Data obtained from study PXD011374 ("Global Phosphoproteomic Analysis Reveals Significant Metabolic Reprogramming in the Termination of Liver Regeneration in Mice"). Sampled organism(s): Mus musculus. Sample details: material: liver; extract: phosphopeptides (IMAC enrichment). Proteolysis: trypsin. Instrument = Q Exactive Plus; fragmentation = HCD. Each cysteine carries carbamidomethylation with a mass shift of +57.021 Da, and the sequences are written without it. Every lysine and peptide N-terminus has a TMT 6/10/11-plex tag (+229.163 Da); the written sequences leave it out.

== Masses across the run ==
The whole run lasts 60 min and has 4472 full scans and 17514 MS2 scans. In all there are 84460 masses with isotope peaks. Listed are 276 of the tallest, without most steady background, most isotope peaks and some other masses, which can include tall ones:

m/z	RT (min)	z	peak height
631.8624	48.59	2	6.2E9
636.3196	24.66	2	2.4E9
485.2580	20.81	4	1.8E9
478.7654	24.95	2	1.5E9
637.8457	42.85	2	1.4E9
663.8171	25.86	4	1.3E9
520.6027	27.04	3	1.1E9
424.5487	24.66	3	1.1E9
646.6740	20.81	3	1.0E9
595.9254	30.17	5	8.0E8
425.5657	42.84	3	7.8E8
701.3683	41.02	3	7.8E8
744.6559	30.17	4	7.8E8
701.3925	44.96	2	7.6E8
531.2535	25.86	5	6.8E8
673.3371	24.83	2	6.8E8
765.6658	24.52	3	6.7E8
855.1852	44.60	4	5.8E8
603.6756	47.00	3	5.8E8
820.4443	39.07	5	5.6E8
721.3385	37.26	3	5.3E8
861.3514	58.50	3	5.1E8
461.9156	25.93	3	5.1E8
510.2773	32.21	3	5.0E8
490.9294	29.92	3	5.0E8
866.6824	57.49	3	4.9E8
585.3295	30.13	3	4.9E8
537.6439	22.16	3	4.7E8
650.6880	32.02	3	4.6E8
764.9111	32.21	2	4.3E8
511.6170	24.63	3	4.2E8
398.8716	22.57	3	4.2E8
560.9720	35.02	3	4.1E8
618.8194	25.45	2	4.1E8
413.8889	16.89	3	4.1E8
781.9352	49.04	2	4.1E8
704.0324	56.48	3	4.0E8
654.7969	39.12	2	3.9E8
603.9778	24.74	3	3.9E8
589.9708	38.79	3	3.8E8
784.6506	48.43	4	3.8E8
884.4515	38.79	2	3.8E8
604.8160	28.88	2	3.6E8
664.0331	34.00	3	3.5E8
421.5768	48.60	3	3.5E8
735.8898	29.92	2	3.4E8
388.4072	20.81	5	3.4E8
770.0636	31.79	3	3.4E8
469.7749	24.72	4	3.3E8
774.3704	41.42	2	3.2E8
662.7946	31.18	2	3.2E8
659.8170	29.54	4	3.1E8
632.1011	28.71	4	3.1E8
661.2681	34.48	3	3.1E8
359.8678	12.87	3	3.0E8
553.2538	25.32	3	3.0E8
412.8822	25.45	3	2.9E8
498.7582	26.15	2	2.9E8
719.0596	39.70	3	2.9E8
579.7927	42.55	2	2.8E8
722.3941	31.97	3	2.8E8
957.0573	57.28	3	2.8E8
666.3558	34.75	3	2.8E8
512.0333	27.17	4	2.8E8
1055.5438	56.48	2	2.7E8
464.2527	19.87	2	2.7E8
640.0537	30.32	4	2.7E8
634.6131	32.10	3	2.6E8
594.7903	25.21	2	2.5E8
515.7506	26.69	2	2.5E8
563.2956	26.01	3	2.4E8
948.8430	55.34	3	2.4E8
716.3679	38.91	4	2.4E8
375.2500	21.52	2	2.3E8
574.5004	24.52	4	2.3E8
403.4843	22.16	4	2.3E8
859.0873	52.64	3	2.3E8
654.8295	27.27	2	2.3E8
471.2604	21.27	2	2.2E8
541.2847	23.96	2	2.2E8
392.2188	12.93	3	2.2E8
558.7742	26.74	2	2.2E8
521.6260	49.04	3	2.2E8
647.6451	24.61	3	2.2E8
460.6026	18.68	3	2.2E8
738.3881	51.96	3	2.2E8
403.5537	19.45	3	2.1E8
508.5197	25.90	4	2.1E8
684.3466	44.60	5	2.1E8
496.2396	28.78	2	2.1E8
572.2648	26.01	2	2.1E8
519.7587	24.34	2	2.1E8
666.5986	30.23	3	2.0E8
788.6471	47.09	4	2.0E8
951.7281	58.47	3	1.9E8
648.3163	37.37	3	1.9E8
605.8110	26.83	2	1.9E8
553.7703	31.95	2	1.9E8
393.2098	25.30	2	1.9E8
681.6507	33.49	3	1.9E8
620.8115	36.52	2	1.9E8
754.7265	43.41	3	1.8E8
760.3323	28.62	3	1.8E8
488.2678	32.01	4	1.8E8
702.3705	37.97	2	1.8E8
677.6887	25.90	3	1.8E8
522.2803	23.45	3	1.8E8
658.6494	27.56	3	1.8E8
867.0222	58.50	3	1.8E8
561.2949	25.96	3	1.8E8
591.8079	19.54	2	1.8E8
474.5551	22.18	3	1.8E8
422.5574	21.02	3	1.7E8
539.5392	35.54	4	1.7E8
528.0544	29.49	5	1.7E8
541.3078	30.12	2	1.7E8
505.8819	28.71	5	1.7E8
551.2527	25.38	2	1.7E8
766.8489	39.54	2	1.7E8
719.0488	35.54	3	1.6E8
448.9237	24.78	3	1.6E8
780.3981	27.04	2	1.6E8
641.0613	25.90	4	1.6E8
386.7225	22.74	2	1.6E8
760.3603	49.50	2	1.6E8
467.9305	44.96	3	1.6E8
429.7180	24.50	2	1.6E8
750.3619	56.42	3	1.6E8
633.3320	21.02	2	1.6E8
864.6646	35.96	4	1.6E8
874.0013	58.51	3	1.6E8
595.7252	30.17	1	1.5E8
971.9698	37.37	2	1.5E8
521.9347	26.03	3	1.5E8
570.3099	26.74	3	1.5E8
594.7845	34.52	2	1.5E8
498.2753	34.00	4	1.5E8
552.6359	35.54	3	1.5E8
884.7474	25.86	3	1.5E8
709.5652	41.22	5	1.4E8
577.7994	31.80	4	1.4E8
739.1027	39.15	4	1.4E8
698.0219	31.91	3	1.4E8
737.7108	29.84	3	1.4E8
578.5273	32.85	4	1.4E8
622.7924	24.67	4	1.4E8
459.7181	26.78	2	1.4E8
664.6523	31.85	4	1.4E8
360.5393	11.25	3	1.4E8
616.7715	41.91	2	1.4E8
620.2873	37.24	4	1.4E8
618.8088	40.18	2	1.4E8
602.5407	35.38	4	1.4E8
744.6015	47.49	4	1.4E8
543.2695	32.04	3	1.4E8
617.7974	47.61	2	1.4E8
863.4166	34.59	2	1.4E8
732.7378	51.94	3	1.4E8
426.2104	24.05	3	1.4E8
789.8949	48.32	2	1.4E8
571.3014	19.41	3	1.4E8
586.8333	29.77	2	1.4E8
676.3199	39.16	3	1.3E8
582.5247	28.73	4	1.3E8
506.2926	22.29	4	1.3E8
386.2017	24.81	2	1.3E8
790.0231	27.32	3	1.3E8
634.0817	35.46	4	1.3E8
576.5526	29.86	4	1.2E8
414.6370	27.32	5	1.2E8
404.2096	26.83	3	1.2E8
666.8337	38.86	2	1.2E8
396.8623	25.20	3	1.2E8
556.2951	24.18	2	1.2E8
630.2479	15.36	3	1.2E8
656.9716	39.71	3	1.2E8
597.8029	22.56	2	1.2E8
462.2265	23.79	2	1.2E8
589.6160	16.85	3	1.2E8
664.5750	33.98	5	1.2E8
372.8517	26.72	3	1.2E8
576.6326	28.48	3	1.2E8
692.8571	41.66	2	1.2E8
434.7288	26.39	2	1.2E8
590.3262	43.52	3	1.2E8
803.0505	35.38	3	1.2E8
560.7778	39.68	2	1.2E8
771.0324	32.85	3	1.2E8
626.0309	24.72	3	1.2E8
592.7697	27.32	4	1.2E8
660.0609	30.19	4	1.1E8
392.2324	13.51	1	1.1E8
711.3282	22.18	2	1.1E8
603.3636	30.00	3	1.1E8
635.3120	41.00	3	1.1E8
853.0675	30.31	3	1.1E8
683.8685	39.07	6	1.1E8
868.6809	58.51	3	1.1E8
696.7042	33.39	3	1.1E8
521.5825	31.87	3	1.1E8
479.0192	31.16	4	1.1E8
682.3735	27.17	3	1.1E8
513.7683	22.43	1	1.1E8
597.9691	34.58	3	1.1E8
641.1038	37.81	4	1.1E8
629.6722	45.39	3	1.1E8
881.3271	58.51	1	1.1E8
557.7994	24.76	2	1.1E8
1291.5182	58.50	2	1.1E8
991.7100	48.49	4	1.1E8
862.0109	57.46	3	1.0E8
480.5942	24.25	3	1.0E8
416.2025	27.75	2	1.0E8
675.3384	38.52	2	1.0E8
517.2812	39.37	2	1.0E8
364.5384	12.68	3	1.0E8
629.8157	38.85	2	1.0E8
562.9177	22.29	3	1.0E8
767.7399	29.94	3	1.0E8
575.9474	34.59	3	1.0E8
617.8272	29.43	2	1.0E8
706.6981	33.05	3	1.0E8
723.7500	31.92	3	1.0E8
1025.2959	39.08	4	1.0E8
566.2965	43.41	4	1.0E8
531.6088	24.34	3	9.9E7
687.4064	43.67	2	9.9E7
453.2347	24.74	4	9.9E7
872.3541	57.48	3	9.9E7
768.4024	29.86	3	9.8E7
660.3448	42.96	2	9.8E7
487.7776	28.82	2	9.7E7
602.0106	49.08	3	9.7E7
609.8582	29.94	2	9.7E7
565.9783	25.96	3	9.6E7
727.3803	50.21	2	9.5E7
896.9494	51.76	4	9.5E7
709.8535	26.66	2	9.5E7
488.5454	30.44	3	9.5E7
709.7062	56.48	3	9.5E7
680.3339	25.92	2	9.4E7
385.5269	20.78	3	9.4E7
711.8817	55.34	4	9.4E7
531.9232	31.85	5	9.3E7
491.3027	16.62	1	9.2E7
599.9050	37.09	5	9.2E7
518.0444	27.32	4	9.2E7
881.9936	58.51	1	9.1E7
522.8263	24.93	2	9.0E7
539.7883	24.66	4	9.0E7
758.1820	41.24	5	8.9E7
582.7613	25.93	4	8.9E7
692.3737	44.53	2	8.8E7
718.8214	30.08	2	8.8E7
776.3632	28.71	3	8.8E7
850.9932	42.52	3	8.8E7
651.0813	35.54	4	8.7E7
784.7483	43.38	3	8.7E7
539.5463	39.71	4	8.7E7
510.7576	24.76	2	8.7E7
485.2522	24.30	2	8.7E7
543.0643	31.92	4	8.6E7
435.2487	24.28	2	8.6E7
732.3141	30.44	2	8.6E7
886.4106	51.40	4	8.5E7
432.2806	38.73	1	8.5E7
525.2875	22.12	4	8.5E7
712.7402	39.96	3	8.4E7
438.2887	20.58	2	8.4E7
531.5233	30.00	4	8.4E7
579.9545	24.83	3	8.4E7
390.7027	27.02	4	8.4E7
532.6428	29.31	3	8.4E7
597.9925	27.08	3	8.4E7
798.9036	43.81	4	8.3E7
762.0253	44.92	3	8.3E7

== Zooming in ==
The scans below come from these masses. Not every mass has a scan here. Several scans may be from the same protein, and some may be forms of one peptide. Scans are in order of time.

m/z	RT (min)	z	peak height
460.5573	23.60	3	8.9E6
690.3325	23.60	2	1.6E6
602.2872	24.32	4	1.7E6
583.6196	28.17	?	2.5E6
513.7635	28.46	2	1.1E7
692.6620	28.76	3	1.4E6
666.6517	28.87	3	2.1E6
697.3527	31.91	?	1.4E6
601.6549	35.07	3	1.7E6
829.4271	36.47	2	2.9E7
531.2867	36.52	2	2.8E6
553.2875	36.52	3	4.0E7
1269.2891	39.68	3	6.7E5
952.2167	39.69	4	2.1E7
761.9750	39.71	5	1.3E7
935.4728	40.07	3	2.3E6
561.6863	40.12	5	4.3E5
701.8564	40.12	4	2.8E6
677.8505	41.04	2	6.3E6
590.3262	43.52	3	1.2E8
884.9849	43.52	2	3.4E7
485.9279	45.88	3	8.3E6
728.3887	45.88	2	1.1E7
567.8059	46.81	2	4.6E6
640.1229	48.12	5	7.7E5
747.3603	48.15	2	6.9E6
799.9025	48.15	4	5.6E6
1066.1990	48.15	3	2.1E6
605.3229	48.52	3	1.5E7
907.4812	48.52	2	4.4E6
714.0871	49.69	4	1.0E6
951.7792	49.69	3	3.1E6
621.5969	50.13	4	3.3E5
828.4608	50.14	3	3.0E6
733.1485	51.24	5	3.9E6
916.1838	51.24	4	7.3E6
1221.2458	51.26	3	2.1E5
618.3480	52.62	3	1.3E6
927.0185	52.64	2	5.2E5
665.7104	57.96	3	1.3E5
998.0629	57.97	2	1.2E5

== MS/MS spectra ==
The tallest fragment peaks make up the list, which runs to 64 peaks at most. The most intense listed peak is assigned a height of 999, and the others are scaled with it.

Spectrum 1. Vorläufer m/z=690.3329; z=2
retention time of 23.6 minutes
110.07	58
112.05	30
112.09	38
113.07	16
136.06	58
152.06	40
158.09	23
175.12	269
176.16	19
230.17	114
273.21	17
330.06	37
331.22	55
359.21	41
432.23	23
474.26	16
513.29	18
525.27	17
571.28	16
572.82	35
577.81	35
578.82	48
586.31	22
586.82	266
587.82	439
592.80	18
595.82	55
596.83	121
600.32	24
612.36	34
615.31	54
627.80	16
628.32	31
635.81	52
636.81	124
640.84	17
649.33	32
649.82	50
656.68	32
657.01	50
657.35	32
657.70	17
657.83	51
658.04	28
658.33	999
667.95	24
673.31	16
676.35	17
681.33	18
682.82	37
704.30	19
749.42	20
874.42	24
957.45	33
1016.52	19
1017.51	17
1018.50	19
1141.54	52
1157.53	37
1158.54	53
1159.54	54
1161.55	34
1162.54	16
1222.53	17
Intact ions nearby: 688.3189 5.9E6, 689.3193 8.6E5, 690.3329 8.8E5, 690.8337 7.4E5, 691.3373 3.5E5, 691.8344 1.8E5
Candidate sequences:
1. EM(ox)AVHNYDR: 0.95
From: Microsomal triglyceride transfer protein large subunit (Mttp, O08601)
Peak labels: 110.07: immonium H; 112.09: immonium R-17; 158.09: y1-17; 175.12: y1; 230.17: whole tag; 331.22: a1; 359.21: b1; 513.29: b3-64; 658.33: b4-18; 676.35: b4; 681.33: prec-18^2; 704.30: y5; 749.42: b5-64; 874.42: y7; 957.45: y8-64; 1141.54: b8-64

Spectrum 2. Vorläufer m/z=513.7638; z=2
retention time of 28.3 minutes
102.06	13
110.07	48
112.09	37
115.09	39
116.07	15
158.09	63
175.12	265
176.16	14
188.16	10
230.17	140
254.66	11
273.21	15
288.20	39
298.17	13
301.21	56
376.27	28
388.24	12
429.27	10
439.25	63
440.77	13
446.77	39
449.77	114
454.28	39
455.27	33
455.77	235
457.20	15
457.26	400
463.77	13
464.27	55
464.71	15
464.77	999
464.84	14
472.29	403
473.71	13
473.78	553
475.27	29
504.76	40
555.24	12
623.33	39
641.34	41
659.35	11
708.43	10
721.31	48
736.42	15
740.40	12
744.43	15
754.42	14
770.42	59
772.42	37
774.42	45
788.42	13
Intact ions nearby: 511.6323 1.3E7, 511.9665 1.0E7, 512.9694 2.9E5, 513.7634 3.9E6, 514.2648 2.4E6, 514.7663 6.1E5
Candidate sequences:
1. ASS(ph)PSLR: 0.95
From: LIM domain and actin-binding protein 1 (Lima1, Q9ERG0)
Peak labels: 112.09: immonium R-17; 158.09: y1-17; 175.12: y1; 230.17: whole tag; 273.21: a1; 288.20: y2; 298.17: internal-PSL; 301.21: b1; 388.24: b2; 454.28: y4-18; 457.26: b3-98; 464.77: prec-98^2; 472.29: y4; 504.76: prec-18^2; 555.24: b3; 641.34: b5-98; 721.31: b5-18

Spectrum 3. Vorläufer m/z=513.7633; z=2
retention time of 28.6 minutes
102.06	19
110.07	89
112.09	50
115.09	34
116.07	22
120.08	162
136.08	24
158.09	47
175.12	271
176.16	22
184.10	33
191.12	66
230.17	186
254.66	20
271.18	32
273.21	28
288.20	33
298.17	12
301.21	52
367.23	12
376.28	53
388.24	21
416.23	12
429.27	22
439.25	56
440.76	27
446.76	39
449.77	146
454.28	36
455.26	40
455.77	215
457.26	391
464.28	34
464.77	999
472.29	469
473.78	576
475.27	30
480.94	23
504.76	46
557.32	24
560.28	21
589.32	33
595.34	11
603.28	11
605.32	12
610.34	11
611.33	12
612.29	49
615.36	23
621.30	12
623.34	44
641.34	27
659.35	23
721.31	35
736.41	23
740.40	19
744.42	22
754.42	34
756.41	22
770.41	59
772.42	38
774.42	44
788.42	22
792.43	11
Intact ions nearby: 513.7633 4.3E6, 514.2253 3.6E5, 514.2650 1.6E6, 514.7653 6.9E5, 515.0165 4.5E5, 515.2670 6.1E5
The same precursor as scan 2 and at about the same time. Recurring here: that scan's b1, b2, y1, y2 and y4.
Candidate sequences:
1. ASS(ph)PSLR: 0.98
From: LIM domain and actin-binding protein 1 (Lima1, Q9ERG0)
Peak labels: 112.09: immonium R-17; 158.09: y1-17; 175.12: y1; 230.17: whole tag; 271.18: y2-17; 273.21: a1; 288.20: y2; 301.21: b1; 388.24: b2; 454.28: y4-18; 455.26: y4-17; 457.26: b3-98; 464.77: prec-98^2; 472.29: y4; 504.76: prec-18^2; 641.34: b5-98; 721.31: b5-18; 754.42: b6-98

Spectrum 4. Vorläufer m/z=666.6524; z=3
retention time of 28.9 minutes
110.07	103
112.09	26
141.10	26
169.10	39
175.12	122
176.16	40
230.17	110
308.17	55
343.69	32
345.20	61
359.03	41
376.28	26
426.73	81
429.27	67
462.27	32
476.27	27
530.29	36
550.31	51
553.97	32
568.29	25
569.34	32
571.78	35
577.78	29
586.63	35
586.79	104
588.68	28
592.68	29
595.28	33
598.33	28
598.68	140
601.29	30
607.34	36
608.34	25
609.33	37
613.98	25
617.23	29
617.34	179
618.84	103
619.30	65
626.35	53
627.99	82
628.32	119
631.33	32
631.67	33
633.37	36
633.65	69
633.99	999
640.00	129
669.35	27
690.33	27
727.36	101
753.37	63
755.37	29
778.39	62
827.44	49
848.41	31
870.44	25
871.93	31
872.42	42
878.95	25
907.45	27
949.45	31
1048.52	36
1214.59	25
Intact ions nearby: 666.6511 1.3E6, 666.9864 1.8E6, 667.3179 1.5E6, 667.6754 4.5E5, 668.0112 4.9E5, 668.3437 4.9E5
Candidate sequences:
1. DNRAPS(ph)VTSAAHSGYR: 0.99
From: Claudin-14 (Cldn14, Q9Z0S3)
Peak labels: 110.07: immonium H; 112.09: immonium R-17; 141.10: internal-AP-28; 169.10: internal-AP; 175.12: y1; 230.17: whole tag; 308.17: b3^2; 343.69: b4^2; 345.20: b1; 426.73: b6-98^2; 476.27: b7-98^2; 601.29: y5-18; 619.30: y5; 633.99: prec-98^3; 669.35: b4-17; 690.33: y6; 778.39: y15-98^2; 848.41: y8; 949.45: y9; 1048.52: y10; 1214.59: y12-98

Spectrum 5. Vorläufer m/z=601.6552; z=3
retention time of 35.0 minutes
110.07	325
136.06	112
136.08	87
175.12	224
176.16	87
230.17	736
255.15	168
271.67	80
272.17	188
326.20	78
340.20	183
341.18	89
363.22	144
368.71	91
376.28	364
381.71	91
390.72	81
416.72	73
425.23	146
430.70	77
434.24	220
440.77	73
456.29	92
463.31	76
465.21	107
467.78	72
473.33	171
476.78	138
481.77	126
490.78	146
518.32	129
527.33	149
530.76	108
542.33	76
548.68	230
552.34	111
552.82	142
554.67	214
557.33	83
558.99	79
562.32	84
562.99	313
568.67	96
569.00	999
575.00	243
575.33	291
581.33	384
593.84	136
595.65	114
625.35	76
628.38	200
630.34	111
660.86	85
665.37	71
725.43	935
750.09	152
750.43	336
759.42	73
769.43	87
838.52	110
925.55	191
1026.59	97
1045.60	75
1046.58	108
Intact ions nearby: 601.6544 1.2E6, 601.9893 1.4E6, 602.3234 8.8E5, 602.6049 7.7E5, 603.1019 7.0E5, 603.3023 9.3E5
Candidate sequences:
1. RSS(ph)HTSLPTAAIPR: 0.55
2. RS(ph)SHTSLPTAAIPR: 0.45
From: 3',5'-cyclic-AMP phosphodiesterase 4C (Pde4c, Q3UEI1)
Peak labels under the best match: 110.07: immonium H; 175.12: y1; 230.17: whole tag; 255.15: y2-17; 271.67: b3-98^2; 272.17: y2; 340.20: b4-98^2; 341.18: internal-PTAA; 363.22: y7^2; 390.72: b5-98^2; 430.70: b5-18^2; 434.24: b6-98^2; 456.29: y4; 490.78: b7-98^2; 527.33: y5; 530.76: b7-18^2; 542.33: b3-98; 569.00: prec-98^3; 595.65: prec-18^3; 625.35: b10-98^2; 628.38: y6; 660.86: b11-98^2; 725.43: y7; 838.52: y8; 925.55: y9; 1026.59: y10

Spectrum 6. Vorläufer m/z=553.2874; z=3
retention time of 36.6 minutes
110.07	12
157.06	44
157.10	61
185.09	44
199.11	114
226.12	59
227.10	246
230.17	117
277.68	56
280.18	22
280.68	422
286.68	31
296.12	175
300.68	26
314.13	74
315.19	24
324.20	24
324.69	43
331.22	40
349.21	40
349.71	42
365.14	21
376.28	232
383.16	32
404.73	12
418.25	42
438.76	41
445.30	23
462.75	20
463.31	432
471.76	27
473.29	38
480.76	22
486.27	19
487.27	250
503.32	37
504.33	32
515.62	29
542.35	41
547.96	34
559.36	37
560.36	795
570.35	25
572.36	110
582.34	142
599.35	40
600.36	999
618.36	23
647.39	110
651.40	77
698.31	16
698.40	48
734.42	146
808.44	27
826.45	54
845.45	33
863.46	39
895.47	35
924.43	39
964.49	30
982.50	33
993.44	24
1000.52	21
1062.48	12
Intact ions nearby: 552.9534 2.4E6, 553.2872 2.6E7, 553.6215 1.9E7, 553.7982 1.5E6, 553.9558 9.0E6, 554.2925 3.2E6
Candidate sequences:
1. TSS(ph)LPESSPSK: 0.98
From: LIM domain and actin-binding protein 1 (Lima1, Q9ERG0)
Peak labels: 157.10: internal-SP-28; 185.09: internal-SP; 199.11: internal-PE-28; 227.10: internal-PE; 230.17: whole tag; 280.68: y3^2; 296.12: internal-PES-18; 314.13: internal-PES; 315.19: y4-18^2; 324.20: y4^2; 331.22: b1; 376.28: y1; 418.25: b2; 445.30: y2-18; 463.31: y2; 471.76: y7-18^2; 480.76: y7^2; 487.27: b3-98; 542.35: y3-18; 560.36: y3; 600.36: b4-98; 647.39: y4; 734.42: y5; 826.45: b6-98; 845.45: y6-18; 863.46: y6; 924.43: b6; 993.44: b7-18; 1000.52: b8-98

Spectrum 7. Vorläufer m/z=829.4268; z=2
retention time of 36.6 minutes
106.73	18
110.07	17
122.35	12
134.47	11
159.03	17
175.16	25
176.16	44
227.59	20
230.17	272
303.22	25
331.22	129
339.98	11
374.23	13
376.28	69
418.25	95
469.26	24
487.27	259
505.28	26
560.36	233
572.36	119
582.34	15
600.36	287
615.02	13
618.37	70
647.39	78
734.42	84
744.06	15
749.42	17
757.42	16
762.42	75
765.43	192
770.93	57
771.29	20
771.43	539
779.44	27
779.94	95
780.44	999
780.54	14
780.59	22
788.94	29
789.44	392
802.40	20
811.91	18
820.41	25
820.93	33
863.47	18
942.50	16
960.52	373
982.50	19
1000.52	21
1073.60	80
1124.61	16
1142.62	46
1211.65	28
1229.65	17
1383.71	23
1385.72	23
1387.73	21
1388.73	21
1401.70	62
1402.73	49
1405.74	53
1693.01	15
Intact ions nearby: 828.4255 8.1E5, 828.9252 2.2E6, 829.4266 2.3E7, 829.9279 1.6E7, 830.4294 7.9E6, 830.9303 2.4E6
Same neutral mass as scan 6, at another charge and at about the same time. Shared peaks include that scan's b1, b2, y1, y3, y4, y5 and y6.
Candidate sequences:
1. TSS(ph)LPESSPSK: 0.99
From: LIM domain and actin-binding protein 1 (Lima1, Q9ERG0)
Peak labels: 230.17: whole tag; 303.22: a1; 331.22: b1; 376.28: y1; 418.25: b2; 487.27: b3-98; 560.36: y3; 600.36: b4-98; 647.39: y4; 734.42: y5; 780.44: prec-98^2; 820.41: prec-18^2; 863.47: y6; 942.50: y7-18; 960.52: y7; 1000.52: b8-98; 1073.60: y8; 1142.62: y9-98; 1229.65: y10-98

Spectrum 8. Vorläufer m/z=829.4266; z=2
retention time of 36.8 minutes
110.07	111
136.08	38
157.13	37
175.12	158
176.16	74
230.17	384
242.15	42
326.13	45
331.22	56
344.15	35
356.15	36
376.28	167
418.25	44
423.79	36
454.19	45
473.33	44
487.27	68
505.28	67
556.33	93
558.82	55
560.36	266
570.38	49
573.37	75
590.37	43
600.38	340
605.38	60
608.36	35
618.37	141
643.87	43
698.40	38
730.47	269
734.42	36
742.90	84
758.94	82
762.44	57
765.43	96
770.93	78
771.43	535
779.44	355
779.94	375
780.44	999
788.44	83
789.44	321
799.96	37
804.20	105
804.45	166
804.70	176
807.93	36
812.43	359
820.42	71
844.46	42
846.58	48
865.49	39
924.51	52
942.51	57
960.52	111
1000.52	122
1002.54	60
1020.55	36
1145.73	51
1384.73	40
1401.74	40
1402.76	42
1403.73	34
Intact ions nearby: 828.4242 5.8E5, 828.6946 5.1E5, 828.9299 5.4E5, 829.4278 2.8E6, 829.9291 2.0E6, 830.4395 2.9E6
The same precursor as scan 7 and at about the same time. A modification may sit on another residue here, which would move the fragments between the two sites. The peaks in common include that scan's b1, b2, y1 and y3.
Candidate sequences:
1. TSSLPESS(ph)PSK: 0.70
2. TSSLPES(ph)SPSK: 0.25
From: LIM domain and actin-binding protein 1 (Lima1, Q9ERG0)
Peak labels under the best match: 230.17: whole tag; 331.22: b1; 376.28: y1; 418.25: b2; 505.28: b3; 560.36: y3; 590.37: a4; 618.37: b4; 780.44: prec-98^2; 820.42: prec-18^2; 844.46: b6; 942.51: y7-98; 1000.52: b8-98

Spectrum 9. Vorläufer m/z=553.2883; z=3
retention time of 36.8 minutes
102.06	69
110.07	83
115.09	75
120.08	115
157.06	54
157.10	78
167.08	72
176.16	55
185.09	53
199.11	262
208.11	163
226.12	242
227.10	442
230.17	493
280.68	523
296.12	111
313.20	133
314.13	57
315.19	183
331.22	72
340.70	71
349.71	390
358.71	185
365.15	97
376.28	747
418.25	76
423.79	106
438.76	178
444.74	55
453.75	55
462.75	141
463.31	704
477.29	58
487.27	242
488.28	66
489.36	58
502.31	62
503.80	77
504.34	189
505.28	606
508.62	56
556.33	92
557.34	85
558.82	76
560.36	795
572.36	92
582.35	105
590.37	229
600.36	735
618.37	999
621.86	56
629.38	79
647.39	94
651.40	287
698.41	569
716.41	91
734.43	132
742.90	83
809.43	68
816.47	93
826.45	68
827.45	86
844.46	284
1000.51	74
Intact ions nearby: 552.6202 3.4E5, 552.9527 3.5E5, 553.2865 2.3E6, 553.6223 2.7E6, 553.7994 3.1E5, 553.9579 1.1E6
Same precursor as scan 6 and at about the same time. A modification may sit on another residue here, which would move the fragments between the two sites. The peaks in common include scan 6's b1, b2, y1, y2, y3 and y3^2.
Candidate sequences:
1. TSSLPESS(ph)PSK: 0.90
2. TSSLPES(ph)SPSK: 0.05
From: LIM domain and actin-binding protein 1 (Lima1, Q9ERG0)
Peak labels under the best match: 102.06: immonium E; 157.10: internal-PS-28; 167.08: internal-PS-18; 185.09: internal-PS; 199.11: internal-PE-28; 227.10: internal-PE; 230.17: whole tag; 280.68: y3^2; 296.12: internal-PES-18; 314.13: internal-PES; 315.19: y4-98^2; 331.22: b1; 358.71: y5-98^2; 376.28: y1; 418.25: b2; 463.31: y2; 477.29: a3; 487.27: b3-18; 505.28: b3; 560.36: y3; 590.37: a4; 600.36: b4-18; 618.37: b4; 629.38: y4-98; 716.41: y5-98; 816.47: a6; 826.45: b6-18; 844.46: b6; 1000.51: b8-98

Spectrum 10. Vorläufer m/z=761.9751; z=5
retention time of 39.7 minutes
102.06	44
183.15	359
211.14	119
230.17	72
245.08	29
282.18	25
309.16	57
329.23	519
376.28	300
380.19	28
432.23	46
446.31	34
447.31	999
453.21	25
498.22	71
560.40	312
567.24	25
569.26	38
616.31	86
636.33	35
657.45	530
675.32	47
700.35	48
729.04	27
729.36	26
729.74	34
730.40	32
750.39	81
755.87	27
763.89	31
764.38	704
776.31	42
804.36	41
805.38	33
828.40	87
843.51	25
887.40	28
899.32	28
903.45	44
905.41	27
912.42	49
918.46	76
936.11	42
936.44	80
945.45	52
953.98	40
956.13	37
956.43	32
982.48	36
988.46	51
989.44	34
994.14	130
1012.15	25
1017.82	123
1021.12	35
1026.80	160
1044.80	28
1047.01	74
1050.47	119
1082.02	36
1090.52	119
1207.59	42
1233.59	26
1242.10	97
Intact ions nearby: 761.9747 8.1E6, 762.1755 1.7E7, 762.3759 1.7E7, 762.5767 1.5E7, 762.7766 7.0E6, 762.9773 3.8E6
Candidate sequences:
1. SDNEETLGRPAQPPNAGESPHS(ph)PGVEDAPIAK: 0.95
From: LIM domain and actin-binding protein 1 (Lima1, Q9ERG0)
Peak labels: 102.06: immonium E; 183.15: internal-PI-28; 211.14: internal-PI; 230.17: whole tag; 245.08: internal-ED; 282.18: internal-API; 309.16: internal-PPN; 329.23: y4^2; 376.28: y1; 380.19: internal-PPNA; 432.23: b2; 447.31: y2; 498.22: internal-PGVED; 560.40: y3; 569.26: internal-PGVEDA; 616.31: b9^2; 657.45: y4; 675.32: b4; 700.35: b11^2; 755.87: b12-17^2; 764.38: b12^2; 804.36: b5; 805.38: b21^3; 843.51: y6; 887.40: b6-18; 905.41: b6; 912.42: b24^3; 918.46: b15^2; 953.98: b16^2; 982.48: b17^2; 1026.80: b27^3; 1047.01: b18^2; 1050.47: b28^3; 1082.02: b19-17^2; 1090.52: b19^2; 1242.10: b22-98^2

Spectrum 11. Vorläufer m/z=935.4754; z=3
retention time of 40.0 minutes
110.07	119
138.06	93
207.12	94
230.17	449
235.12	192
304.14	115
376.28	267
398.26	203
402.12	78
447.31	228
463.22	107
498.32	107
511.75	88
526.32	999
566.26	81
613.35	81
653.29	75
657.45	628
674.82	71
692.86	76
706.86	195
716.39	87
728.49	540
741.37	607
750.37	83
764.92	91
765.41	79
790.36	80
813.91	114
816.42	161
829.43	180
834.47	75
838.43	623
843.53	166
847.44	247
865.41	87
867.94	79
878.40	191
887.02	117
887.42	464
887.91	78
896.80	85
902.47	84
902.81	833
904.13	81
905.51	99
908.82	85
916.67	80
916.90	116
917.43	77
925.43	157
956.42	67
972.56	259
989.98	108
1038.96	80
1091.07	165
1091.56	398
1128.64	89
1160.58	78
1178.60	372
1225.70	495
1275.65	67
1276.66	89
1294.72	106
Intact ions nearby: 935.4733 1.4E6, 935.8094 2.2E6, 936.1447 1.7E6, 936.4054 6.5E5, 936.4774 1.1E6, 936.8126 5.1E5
Against scan 10, the neutral mass is about 1001.43 Da lighter. Shared peaks include that scan's y1, y2 and y4.
Candidate sequences:
1. PAQPPNAGESPHS(ph)PGVEDAPIAK: 0.99
From: LIM domain and actin-binding protein 1 (Lima1, Q9ERG0)
Peak labels: 110.07: immonium H; 207.12: internal-PH-28; 230.17: whole tag; 235.12: internal-PH; 376.28: y1; 398.26: b2; 402.12: internal-PHS(ph); 447.31: y2; 498.32: a3; 526.32: b3; 566.26: internal-PPNAGE; 613.35: y10^2; 657.45: y4; 706.86: b12^2; 716.39: y12-98^2; 728.49: y5; 741.37: b13-98^2; 764.92: y13-98^2; 790.36: b13^2; 813.91: y13^2; 834.47: b6; 867.94: b16-98^2; 902.81: prec-98^3; 905.51: b7; 972.56: y7; 989.98: b18-98^2; 1038.96: b18^2; 1091.07: y20-98^2; 1091.56: b9; 1128.64: y9; 1160.58: b10-18; 1178.60: b10; 1225.70: y10; 1275.65: b11; 1276.66: b11+i; 1294.72: y11-98

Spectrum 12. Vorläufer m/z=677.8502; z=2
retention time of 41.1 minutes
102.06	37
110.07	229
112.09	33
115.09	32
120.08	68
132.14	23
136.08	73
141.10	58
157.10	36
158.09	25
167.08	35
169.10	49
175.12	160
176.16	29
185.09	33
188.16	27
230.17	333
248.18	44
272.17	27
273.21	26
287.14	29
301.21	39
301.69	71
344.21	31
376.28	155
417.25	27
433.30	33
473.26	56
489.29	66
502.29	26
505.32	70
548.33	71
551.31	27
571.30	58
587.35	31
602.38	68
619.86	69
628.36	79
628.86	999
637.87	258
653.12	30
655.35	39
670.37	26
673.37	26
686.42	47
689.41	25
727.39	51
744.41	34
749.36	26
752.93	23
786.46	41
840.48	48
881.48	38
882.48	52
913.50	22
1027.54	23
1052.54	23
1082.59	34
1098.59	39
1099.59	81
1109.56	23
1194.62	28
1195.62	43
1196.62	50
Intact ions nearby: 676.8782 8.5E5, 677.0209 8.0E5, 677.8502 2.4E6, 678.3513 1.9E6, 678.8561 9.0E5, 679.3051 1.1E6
Candidate sequences:
1. ASTLASGVPS(ph)R: 0.20
2. ASTLAS(ph)GVPSR: 0.10
3. another sequence or form: 0.70
Peak labels under the best match: 112.09: immonium R-17; 158.09: y1-17; 175.12: y1; 230.17: whole tag; 273.21: a1; 301.21: b1; 489.29: b3; 602.38: b4; 628.86: prec-98^2; 655.35: y7-98; 1082.59: b10-98

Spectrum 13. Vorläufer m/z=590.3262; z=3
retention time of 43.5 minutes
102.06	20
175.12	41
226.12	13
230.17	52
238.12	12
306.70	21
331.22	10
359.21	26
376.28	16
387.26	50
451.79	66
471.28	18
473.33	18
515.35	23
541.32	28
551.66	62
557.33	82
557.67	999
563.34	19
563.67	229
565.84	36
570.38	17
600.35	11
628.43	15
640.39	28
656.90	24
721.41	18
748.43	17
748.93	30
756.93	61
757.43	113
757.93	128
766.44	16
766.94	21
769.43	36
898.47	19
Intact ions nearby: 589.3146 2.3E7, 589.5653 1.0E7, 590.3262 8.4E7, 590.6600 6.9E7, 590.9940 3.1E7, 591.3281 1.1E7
Candidate sequences:
1. ELS(ph)VEEQIKR: 0.99
From: LIM domain and actin-binding protein 1 (Lima1, Q9ERG0)
Peak labels: 102.06: immonium E; 175.12: y1; 230.17: whole tag; 331.22: a1; 359.21: b1; 387.26: y4^2; 451.79: y5^2; 515.35: y2-17; 541.32: b3-98; 557.33: y7-17^2; 557.67: prec-98^3; 565.84: y7^2; 600.35: y8-98^2; 628.43: y3-17; 640.39: b4-98; 656.90: y9-98^2; 769.43: b5-98; 898.47: b6-98

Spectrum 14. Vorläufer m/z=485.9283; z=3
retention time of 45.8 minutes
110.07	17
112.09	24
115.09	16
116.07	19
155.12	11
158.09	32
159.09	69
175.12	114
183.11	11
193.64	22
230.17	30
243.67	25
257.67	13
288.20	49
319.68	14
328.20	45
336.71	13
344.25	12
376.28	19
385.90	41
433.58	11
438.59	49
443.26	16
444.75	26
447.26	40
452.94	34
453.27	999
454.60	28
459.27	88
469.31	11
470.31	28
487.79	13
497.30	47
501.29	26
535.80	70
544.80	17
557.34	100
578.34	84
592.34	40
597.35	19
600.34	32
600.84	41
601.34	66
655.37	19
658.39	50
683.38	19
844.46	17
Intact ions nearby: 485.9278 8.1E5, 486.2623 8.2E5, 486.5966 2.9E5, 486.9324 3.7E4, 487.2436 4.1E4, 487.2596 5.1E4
Candidate sequences:
1. RQWTSLS(ph)LR: 0.99
From: LIM domain and actin-binding protein 1 (Lima1, Q9ERG0)
Peak labels: 112.09: immonium R-17; 158.09: y1-17; 159.09: immonium W; 175.12: y1; 193.64: b1^2; 230.17: whole tag; 257.67: b2^2; 288.20: y2; 444.75: b5^2; 453.27: prec-98^3; 470.31: y4-98; 497.30: b2-17; 501.29: b6^2; 535.80: b7-98^2; 557.34: y5-98; 592.34: b8-98^2; 658.39: y6-98; 683.38: b3-17

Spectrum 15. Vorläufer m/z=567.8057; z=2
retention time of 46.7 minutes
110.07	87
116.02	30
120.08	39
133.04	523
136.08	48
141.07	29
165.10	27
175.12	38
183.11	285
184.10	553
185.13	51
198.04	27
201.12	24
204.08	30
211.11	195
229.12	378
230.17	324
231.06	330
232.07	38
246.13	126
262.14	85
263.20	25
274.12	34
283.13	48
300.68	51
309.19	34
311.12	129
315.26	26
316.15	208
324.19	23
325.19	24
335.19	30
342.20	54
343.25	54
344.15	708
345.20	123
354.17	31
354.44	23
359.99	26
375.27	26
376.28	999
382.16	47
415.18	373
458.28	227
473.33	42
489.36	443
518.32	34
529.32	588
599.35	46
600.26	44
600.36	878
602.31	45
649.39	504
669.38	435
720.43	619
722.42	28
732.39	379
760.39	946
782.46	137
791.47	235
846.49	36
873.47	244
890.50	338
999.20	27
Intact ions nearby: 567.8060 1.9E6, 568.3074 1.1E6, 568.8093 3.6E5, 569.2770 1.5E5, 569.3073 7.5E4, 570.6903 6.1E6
Candidate sequences: no confident match

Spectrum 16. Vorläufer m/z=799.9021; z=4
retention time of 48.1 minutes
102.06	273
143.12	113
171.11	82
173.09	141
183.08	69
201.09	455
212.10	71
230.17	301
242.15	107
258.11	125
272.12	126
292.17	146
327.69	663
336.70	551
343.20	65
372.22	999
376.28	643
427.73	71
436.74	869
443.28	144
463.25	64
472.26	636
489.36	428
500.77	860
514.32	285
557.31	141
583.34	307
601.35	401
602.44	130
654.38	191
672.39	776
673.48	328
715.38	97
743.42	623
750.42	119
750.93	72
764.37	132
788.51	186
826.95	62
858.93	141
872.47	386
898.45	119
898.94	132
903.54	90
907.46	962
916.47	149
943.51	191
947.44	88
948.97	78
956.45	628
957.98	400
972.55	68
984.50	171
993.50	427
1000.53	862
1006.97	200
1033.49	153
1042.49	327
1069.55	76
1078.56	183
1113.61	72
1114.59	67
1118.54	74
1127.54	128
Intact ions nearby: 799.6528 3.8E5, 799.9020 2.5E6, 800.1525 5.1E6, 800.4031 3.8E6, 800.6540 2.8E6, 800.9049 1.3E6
Candidate sequences:
1. AAAASAAEAGIATPGTEGERDS(ph)DDALLK: 0.98
From: Isoform Rpn10B of 26S proteasome non-ATPase regulatory subunit 4 (Psmd4, O35226-2) (or a close relative)
Peak labels: 102.06: immonium E; 143.12: internal-GI-28; 171.11: internal-GI; 173.09: internal-AT; 183.08: internal-AE-18; 201.09: internal-AE; 230.17: whole tag; 242.15: internal-AGI; 258.11: internal-EAG; 272.12: internal-AAE; 343.20: internal-GIAT; 376.28: y1; 443.28: b3; 489.36: y2; 514.32: b4; 583.34: b5-18; 601.35: b5; 602.44: y3; 654.38: b6-18; 672.39: b6; 673.48: y4; 715.38: y11-98^2; 743.42: b7; 764.37: y11^2; 788.51: y5; 858.93: y14-98^2; 872.47: b8; 903.54: y6; 907.46: y15-98^2; 943.51: b9; 947.44: y15-18^2; 956.45: y15^2; 957.98: y16-98^2; 972.55: y7-98; 993.50: y17-98^2; 1000.53: b10; 1006.97: y16^2; 1033.49: y17-18^2; 1042.49: y17^2; 1078.56: y19-98^2; 1113.61: b11; 1118.54: y19-18^2; 1127.54: y19^2

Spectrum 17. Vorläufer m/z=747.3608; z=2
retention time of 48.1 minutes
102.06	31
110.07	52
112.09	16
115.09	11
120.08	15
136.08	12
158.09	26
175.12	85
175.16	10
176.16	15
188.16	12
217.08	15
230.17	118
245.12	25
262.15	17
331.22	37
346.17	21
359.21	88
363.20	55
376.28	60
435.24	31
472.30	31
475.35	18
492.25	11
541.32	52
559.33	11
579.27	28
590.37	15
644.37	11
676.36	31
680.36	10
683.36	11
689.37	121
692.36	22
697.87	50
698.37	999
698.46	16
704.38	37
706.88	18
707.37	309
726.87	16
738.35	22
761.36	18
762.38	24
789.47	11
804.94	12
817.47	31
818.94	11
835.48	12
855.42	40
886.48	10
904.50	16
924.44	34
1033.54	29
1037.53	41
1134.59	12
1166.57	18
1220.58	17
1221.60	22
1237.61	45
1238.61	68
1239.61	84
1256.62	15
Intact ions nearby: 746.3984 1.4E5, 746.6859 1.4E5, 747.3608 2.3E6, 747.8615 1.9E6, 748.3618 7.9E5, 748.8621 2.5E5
Candidate sequences:
1. ELS(ph)YLSETSR: 0.99
From: 3',5'-cyclic-AMP phosphodiesterase 4C (Pde4c, Q3UEI1)
Peak labels: 102.06: immonium E; 112.09: immonium R-17; 136.08: immonium Y; 158.09: y1-17; 175.12: y1; 217.08: internal-SE; 230.17: whole tag; 245.12: y2-17; 262.15: y2; 331.22: a1; 346.17: y3-17; 359.21: b1; 363.20: y3; 472.30: b2; 541.32: b3-98; 579.27: y5; 692.36: y6; 698.37: prec-98^2; 704.38: b4-98; 738.35: prec-18^2; 817.47: b5-98; 855.42: y7; 904.50: b6-98; 924.44: y8-98; 1033.54: b7-98; 1037.53: y9-98; 1134.59: b8-98

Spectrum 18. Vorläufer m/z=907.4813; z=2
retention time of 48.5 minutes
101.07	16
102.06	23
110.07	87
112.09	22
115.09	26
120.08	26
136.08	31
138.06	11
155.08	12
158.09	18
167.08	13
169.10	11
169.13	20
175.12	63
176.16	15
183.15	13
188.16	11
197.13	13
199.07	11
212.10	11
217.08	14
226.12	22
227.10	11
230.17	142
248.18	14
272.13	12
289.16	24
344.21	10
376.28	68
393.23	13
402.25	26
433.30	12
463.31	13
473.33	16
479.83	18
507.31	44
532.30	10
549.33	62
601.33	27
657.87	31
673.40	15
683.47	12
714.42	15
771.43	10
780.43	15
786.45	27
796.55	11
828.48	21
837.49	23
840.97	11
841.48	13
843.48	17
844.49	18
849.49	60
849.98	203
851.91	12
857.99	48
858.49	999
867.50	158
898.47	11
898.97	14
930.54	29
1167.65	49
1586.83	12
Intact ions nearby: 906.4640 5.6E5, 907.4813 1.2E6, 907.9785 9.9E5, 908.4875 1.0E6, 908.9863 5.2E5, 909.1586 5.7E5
Candidate sequences:
1. YRPAS(ph)ASVSALIGGR: 0.95
2. YRPASAS(ph)VSALIGGR: 0.05
From: Crk protein (Crk, Q8JZR2)
Peak labels under the best match: 112.09: immonium R-17; 136.08: immonium Y; 158.09: y1-17; 169.10: internal-PA; 175.12: y1; 230.17: whole tag; 272.13: y3-17; 289.16: y3; 393.23: b1; 402.25: y4; 532.30: b2-17; 549.33: b2; 601.33: b10-98^2; 657.87: b11-98^2; 673.40: y7; 771.43: b14-98^2; 786.45: b5-98; 858.49: prec-98^2; 898.47: prec-18^2; 898.97: prec-17^2; 930.54: y10; 1167.65: y13-98

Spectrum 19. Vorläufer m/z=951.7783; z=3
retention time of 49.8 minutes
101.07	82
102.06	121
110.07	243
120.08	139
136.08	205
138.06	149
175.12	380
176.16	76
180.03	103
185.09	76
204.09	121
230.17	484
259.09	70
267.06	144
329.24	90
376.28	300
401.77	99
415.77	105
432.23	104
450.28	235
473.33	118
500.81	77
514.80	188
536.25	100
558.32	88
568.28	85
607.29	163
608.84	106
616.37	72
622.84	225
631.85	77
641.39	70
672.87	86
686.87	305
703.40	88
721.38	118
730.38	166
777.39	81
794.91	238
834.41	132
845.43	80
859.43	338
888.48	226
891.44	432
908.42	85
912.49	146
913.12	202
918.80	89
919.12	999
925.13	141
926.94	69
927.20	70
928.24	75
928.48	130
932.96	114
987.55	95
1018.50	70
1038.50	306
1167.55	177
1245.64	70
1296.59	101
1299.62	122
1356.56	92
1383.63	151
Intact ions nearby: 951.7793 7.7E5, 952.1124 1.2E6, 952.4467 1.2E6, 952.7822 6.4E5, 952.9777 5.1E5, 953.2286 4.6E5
Candidate sequences:
1. KGWS(ph)ESEQSEEFGGGIATMER: 0.98
From: LIM domain and actin-binding protein 1 (Lima1, Q9ERG0)
Peak labels: 101.07: immonium Q; 102.06: immonium E; 120.08: immonium F; 175.12: y1; 230.17: whole tag; 259.09: internal-EE; 415.77: b3^2; 450.28: b4-98^2; 514.80: b5-98^2; 536.25: y4; 558.32: b6-98^2; 607.29: y5; 622.84: b7-98^2; 686.87: b8-98^2; 730.38: b9-98^2; 777.39: y7; 794.91: b10-98^2; 834.41: y8; 859.43: b11-98^2; 891.44: y9; 908.42: b11^2; 919.12: prec-98^3; 932.96: b12-98^2; 1038.50: y10; 1167.55: y11; 1296.59: y12; 1383.63: y13

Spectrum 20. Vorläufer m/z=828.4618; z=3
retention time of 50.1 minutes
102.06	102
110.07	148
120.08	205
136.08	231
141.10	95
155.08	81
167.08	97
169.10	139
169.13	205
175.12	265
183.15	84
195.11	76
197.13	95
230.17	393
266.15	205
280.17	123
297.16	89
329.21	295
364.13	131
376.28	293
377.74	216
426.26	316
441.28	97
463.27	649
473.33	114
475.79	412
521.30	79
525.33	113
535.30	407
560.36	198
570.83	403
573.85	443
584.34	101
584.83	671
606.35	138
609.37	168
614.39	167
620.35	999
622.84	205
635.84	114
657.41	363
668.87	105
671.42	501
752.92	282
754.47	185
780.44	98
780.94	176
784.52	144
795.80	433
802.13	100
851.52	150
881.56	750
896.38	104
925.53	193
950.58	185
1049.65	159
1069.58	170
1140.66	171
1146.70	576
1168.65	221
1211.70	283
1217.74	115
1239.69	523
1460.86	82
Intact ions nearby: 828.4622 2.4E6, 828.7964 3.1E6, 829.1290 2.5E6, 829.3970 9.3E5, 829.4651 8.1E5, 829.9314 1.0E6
Candidate sequences:
1. VREPVDSGVAPVS(ph)PLGGGVILR: 0.90
From: 3',5'-cyclic-AMP phosphodiesterase 4C (Pde4c, Q3UEI1)
Peak labels: 102.06: immonium E; 141.10: internal-AP-28; 169.10: internal-AP; 169.13: internal-PV-28; 175.12: y1; 197.13: internal-PV; 230.17: whole tag; 364.13: internal-PVS(ph); 441.28: y9^2; 463.27: b6^2; 475.79: y10-98^2; 525.33: y11-98^2; 535.30: b8^2; 573.85: y12-98^2; 584.83: b9^2; 609.37: y13-98^2; 614.39: y6; 620.35: b10^2; 622.84: y12^2; 668.87: b11^2; 671.42: y7; 752.92: b13-98^2; 795.80: prec-98^3; 881.56: y9; 925.53: b6; 950.58: y10-98; 1049.65: y11-98; 1069.58: b8; 1140.66: a9; 1146.70: y12-98; 1168.65: b9; 1211.70: a10; 1217.74: y13-98; 1239.69: b10; 1460.86: y16-98

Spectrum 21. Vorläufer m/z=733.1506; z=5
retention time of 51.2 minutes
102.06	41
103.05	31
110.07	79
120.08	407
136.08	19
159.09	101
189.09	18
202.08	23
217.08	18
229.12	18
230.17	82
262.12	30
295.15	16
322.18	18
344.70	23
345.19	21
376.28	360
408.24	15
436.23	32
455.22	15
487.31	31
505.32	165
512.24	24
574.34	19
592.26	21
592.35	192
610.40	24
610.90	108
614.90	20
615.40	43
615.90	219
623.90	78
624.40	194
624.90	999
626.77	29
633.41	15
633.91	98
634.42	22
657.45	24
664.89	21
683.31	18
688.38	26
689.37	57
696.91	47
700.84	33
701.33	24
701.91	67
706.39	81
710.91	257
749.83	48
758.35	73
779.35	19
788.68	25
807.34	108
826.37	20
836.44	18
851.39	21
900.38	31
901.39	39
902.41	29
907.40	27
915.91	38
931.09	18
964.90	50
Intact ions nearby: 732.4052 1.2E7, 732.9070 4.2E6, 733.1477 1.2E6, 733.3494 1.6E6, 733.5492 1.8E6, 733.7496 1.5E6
Candidate sequences:
1. RLS(ph)ENNCSLDDWEIGAGHLSSSAFNSEK: 0.85
2. another sequence or form: 0.15
From: LIM domain and actin-binding protein 1 (Lima1, Q9ERG0)
Peak labels: 102.06: immonium E; 110.07: immonium H; 120.08: immonium F; 159.09: immonium W; 189.09: internal-SE-28; 202.08: internal-NS; 217.08: internal-SE; 229.12: internal-LD; 230.17: whole tag; 262.12: internal-FN; 344.70: y4-18^2; 345.19: y4-17^2; 376.28: y1; 455.22: b5^2; 487.31: y2-18; 505.32: y2; 512.24: b6^2; 574.34: y3-18; 592.26: b7^2; 592.35: y3; 626.77: b8-18^2; 683.31: b9-18^2; 688.38: y4-18; 689.37: y4-17; 700.84: b10-98^2; 706.39: y4; 749.83: b10^2; 758.35: b11-98^2; 788.68: b18^3; 807.34: b11^2; 826.37: b19^3; 836.44: y5-17; 851.39: b12-98^2; 900.38: b12^2; 915.91: b13-98^2; 964.90: b13^2

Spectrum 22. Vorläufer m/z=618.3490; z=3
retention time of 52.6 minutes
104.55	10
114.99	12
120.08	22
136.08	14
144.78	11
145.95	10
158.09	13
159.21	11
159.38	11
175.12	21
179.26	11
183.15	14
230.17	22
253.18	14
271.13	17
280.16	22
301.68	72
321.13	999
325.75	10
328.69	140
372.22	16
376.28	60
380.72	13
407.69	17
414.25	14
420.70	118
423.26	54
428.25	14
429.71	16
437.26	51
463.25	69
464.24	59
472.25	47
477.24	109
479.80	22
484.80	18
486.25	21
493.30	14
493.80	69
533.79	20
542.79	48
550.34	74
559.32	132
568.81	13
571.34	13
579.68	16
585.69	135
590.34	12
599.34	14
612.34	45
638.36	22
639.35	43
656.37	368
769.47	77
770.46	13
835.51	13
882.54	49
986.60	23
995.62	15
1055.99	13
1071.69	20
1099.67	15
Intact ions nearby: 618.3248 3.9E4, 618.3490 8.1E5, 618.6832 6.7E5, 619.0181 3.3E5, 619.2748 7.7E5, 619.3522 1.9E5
Candidate sequences:
1. RFS(ph)GTLLLPPLSSR: 0.90
2. RFSGT(ph)LLLPPLSSR: 0.05
From: 3',5'-cyclic-AMP phosphodiesterase 4C (Pde4c, Q3UEI1)
Peak labels under the best match: 120.08: immonium F; 158.09: y1-17; 175.12: y1; 230.17: whole tag; 280.16: y5^2; 301.68: b3-98^2; 328.69: y6^2; 380.72: b5-98^2; 420.70: b5-18^2; 429.71: b5^2; 437.26: b6-98^2; 477.24: b6-18^2; 486.25: b6^2; 493.80: b7-98^2; 533.79: b7-18^2; 542.79: b7^2; 550.34: b8-98^2; 559.32: y5; 585.69: prec-98^3; 590.34: b8-18^2; 599.34: b8^2; 612.34: prec-18^3; 638.36: y6-18; 639.35: y6-17; 656.37: y6; 769.47: y7; 882.54: y8; 986.60: b7-98; 995.62: y9; 1099.67: b8-98

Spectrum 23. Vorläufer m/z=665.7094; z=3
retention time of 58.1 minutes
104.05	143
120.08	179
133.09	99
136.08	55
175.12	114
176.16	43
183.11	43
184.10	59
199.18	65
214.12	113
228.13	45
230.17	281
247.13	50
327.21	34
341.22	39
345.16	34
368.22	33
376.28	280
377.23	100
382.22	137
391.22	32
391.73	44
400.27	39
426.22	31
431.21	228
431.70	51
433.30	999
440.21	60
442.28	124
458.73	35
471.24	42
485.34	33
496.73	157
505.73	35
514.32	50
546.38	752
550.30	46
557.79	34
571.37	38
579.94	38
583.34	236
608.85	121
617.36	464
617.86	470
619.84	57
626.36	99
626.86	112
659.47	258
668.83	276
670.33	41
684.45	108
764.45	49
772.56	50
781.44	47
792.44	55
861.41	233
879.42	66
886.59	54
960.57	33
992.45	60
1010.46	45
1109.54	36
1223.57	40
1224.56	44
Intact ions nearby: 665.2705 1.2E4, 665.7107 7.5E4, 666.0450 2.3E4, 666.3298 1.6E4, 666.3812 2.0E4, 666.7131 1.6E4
Candidate sequences:
1. VANS(ph)PTMVNLLLGK: 0.99
From: Ankyrin repeat domain-containing protein 11 (Ankrd11, E9Q4F7)
Peak labels: 104.05: immonium M; 214.12: internal-VN; 228.13: internal-NL; 230.17: whole tag; 327.21: internal-VNL; 341.22: internal-NLL; 345.16: internal-MVN; 376.28: y1; 400.27: b2; 433.30: y2; 514.32: b3; 546.38: y3; 583.34: b4-98; 659.47: y4; 772.56: y5; 781.44: b6-98; 861.41: b6-18; 879.42: b6; 886.59: y6; 992.45: b7-18; 1010.46: b7; 1109.54: b8; 1223.57: b9

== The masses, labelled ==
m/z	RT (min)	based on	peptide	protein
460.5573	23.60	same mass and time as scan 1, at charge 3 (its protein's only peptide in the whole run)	EM(ox)AVHNYDR	Mttp (rests on one peptide)
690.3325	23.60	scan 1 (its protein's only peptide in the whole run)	EM(ox)AVHNYDR	Mttp (rests on one peptide)
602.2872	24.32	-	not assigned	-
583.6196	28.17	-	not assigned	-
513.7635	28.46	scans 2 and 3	ASS(ph)PSLR	Lima1
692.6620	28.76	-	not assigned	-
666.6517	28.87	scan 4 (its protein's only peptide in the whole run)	DNRAPS(ph)VTSAAHSGYR	Cldn14 (rests on one peptide)
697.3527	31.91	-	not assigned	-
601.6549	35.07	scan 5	RSS(ph)HTSLPTAAIPR (site uncertain)	Pde4c
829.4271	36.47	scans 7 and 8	TSS(ph)LPESSPSK	Lima1
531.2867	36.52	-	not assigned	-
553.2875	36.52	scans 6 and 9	TSS(ph)LPESSPSK	Lima1
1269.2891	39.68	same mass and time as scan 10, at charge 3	SDNEETLGRPAQPPNAGESPHS(ph)PGVEDAPIAK	Lima1
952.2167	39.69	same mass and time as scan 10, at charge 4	SDNEETLGRPAQPPNAGESPHS(ph)PGVEDAPIAK	Lima1
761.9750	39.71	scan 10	SDNEETLGRPAQPPNAGESPHS(ph)PGVEDAPIAK	Lima1
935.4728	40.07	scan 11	PAQPPNAGESPHS(ph)PGVEDAPIAK	Lima1
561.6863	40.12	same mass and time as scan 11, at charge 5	PAQPPNAGESPHS(ph)PGVEDAPIAK	Lima1
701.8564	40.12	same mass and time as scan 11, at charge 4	PAQPPNAGESPHS(ph)PGVEDAPIAK	Lima1
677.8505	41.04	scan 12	ASTLASGVPS(ph)R (only a guess)	-
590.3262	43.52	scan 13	ELS(ph)VEEQIKR	Lima1
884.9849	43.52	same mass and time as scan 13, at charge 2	ELS(ph)VEEQIKR	Lima1
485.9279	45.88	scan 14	RQWTSLS(ph)LR	Lima1
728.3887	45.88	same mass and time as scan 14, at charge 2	RQWTSLS(ph)LR	Lima1
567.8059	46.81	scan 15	not assigned	-
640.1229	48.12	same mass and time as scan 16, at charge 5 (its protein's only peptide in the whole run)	AAAASAAEAGIATPGTEGERDS(ph)DDALLK	Psmd4 (or a close relative) (rests on one peptide)
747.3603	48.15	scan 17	ELS(ph)YLSETSR	Pde4c
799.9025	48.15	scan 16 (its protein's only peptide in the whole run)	AAAASAAEAGIATPGTEGERDS(ph)DDALLK	Psmd4 (or a close relative) (rests on one peptide)
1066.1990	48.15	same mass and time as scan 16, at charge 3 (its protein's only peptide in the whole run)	AAAASAAEAGIATPGTEGERDS(ph)DDALLK	Psmd4 (or a close relative) (rests on one peptide)
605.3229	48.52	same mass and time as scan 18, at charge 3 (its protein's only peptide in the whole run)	YRPAS(ph)ASVSALIGGR (site uncertain)	Crk (rests on one peptide)
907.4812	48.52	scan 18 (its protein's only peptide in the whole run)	YRPAS(ph)ASVSALIGGR (site uncertain)	Crk (rests on one peptide)
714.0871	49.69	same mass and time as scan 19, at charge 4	KGWS(ph)ESEQSEEFGGGIATMER	Lima1
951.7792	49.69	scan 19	KGWS(ph)ESEQSEEFGGGIATMER	Lima1
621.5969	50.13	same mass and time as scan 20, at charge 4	VREPVDSGVAPVS(ph)PLGGGVILR	Pde4c
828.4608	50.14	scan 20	VREPVDSGVAPVS(ph)PLGGGVILR	Pde4c
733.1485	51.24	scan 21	RLS(ph)ENNCSLDDWEIGAGHLSSSAFNSEK	Lima1
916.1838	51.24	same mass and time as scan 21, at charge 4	RLS(ph)ENNCSLDDWEIGAGHLSSSAFNSEK	Lima1
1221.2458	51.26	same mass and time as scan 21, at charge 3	RLS(ph)ENNCSLDDWEIGAGHLSSSAFNSEK	Lima1
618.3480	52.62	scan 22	RFS(ph)GTLLLPPLSSR (site uncertain)	Pde4c
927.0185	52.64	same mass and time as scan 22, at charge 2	RFS(ph)GTLLLPPLSSR (site uncertain)	Pde4c
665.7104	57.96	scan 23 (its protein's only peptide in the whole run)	VANS(ph)PTMVNLLLGK	Ankrd11 (rests on one peptide)
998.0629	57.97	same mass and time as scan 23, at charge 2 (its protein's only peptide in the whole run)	VANS(ph)PTMVNLLLGK	Ankrd11 (rests on one peptide)

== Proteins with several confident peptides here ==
- Scans 2, 3, 6, 7, 8, 9, 10, 11, 13, 14, 19 and 21: 8 peptides of LIM domain and actin-binding protein 1 (Lima1, Q9ERG0). These scans cover residues 9-17, 223-250, 365-375, 467-498, 605-632 and 733-742 of its 753 residues.
- Scans 5, 17, 20 and 22: 4 peptides of 3',5'-cyclic-AMP phosphodiesterase 4C (Pde4c, Q3UEI1). These scans cover residues 16-51, 246-255 and 297-310 of its 686 residues.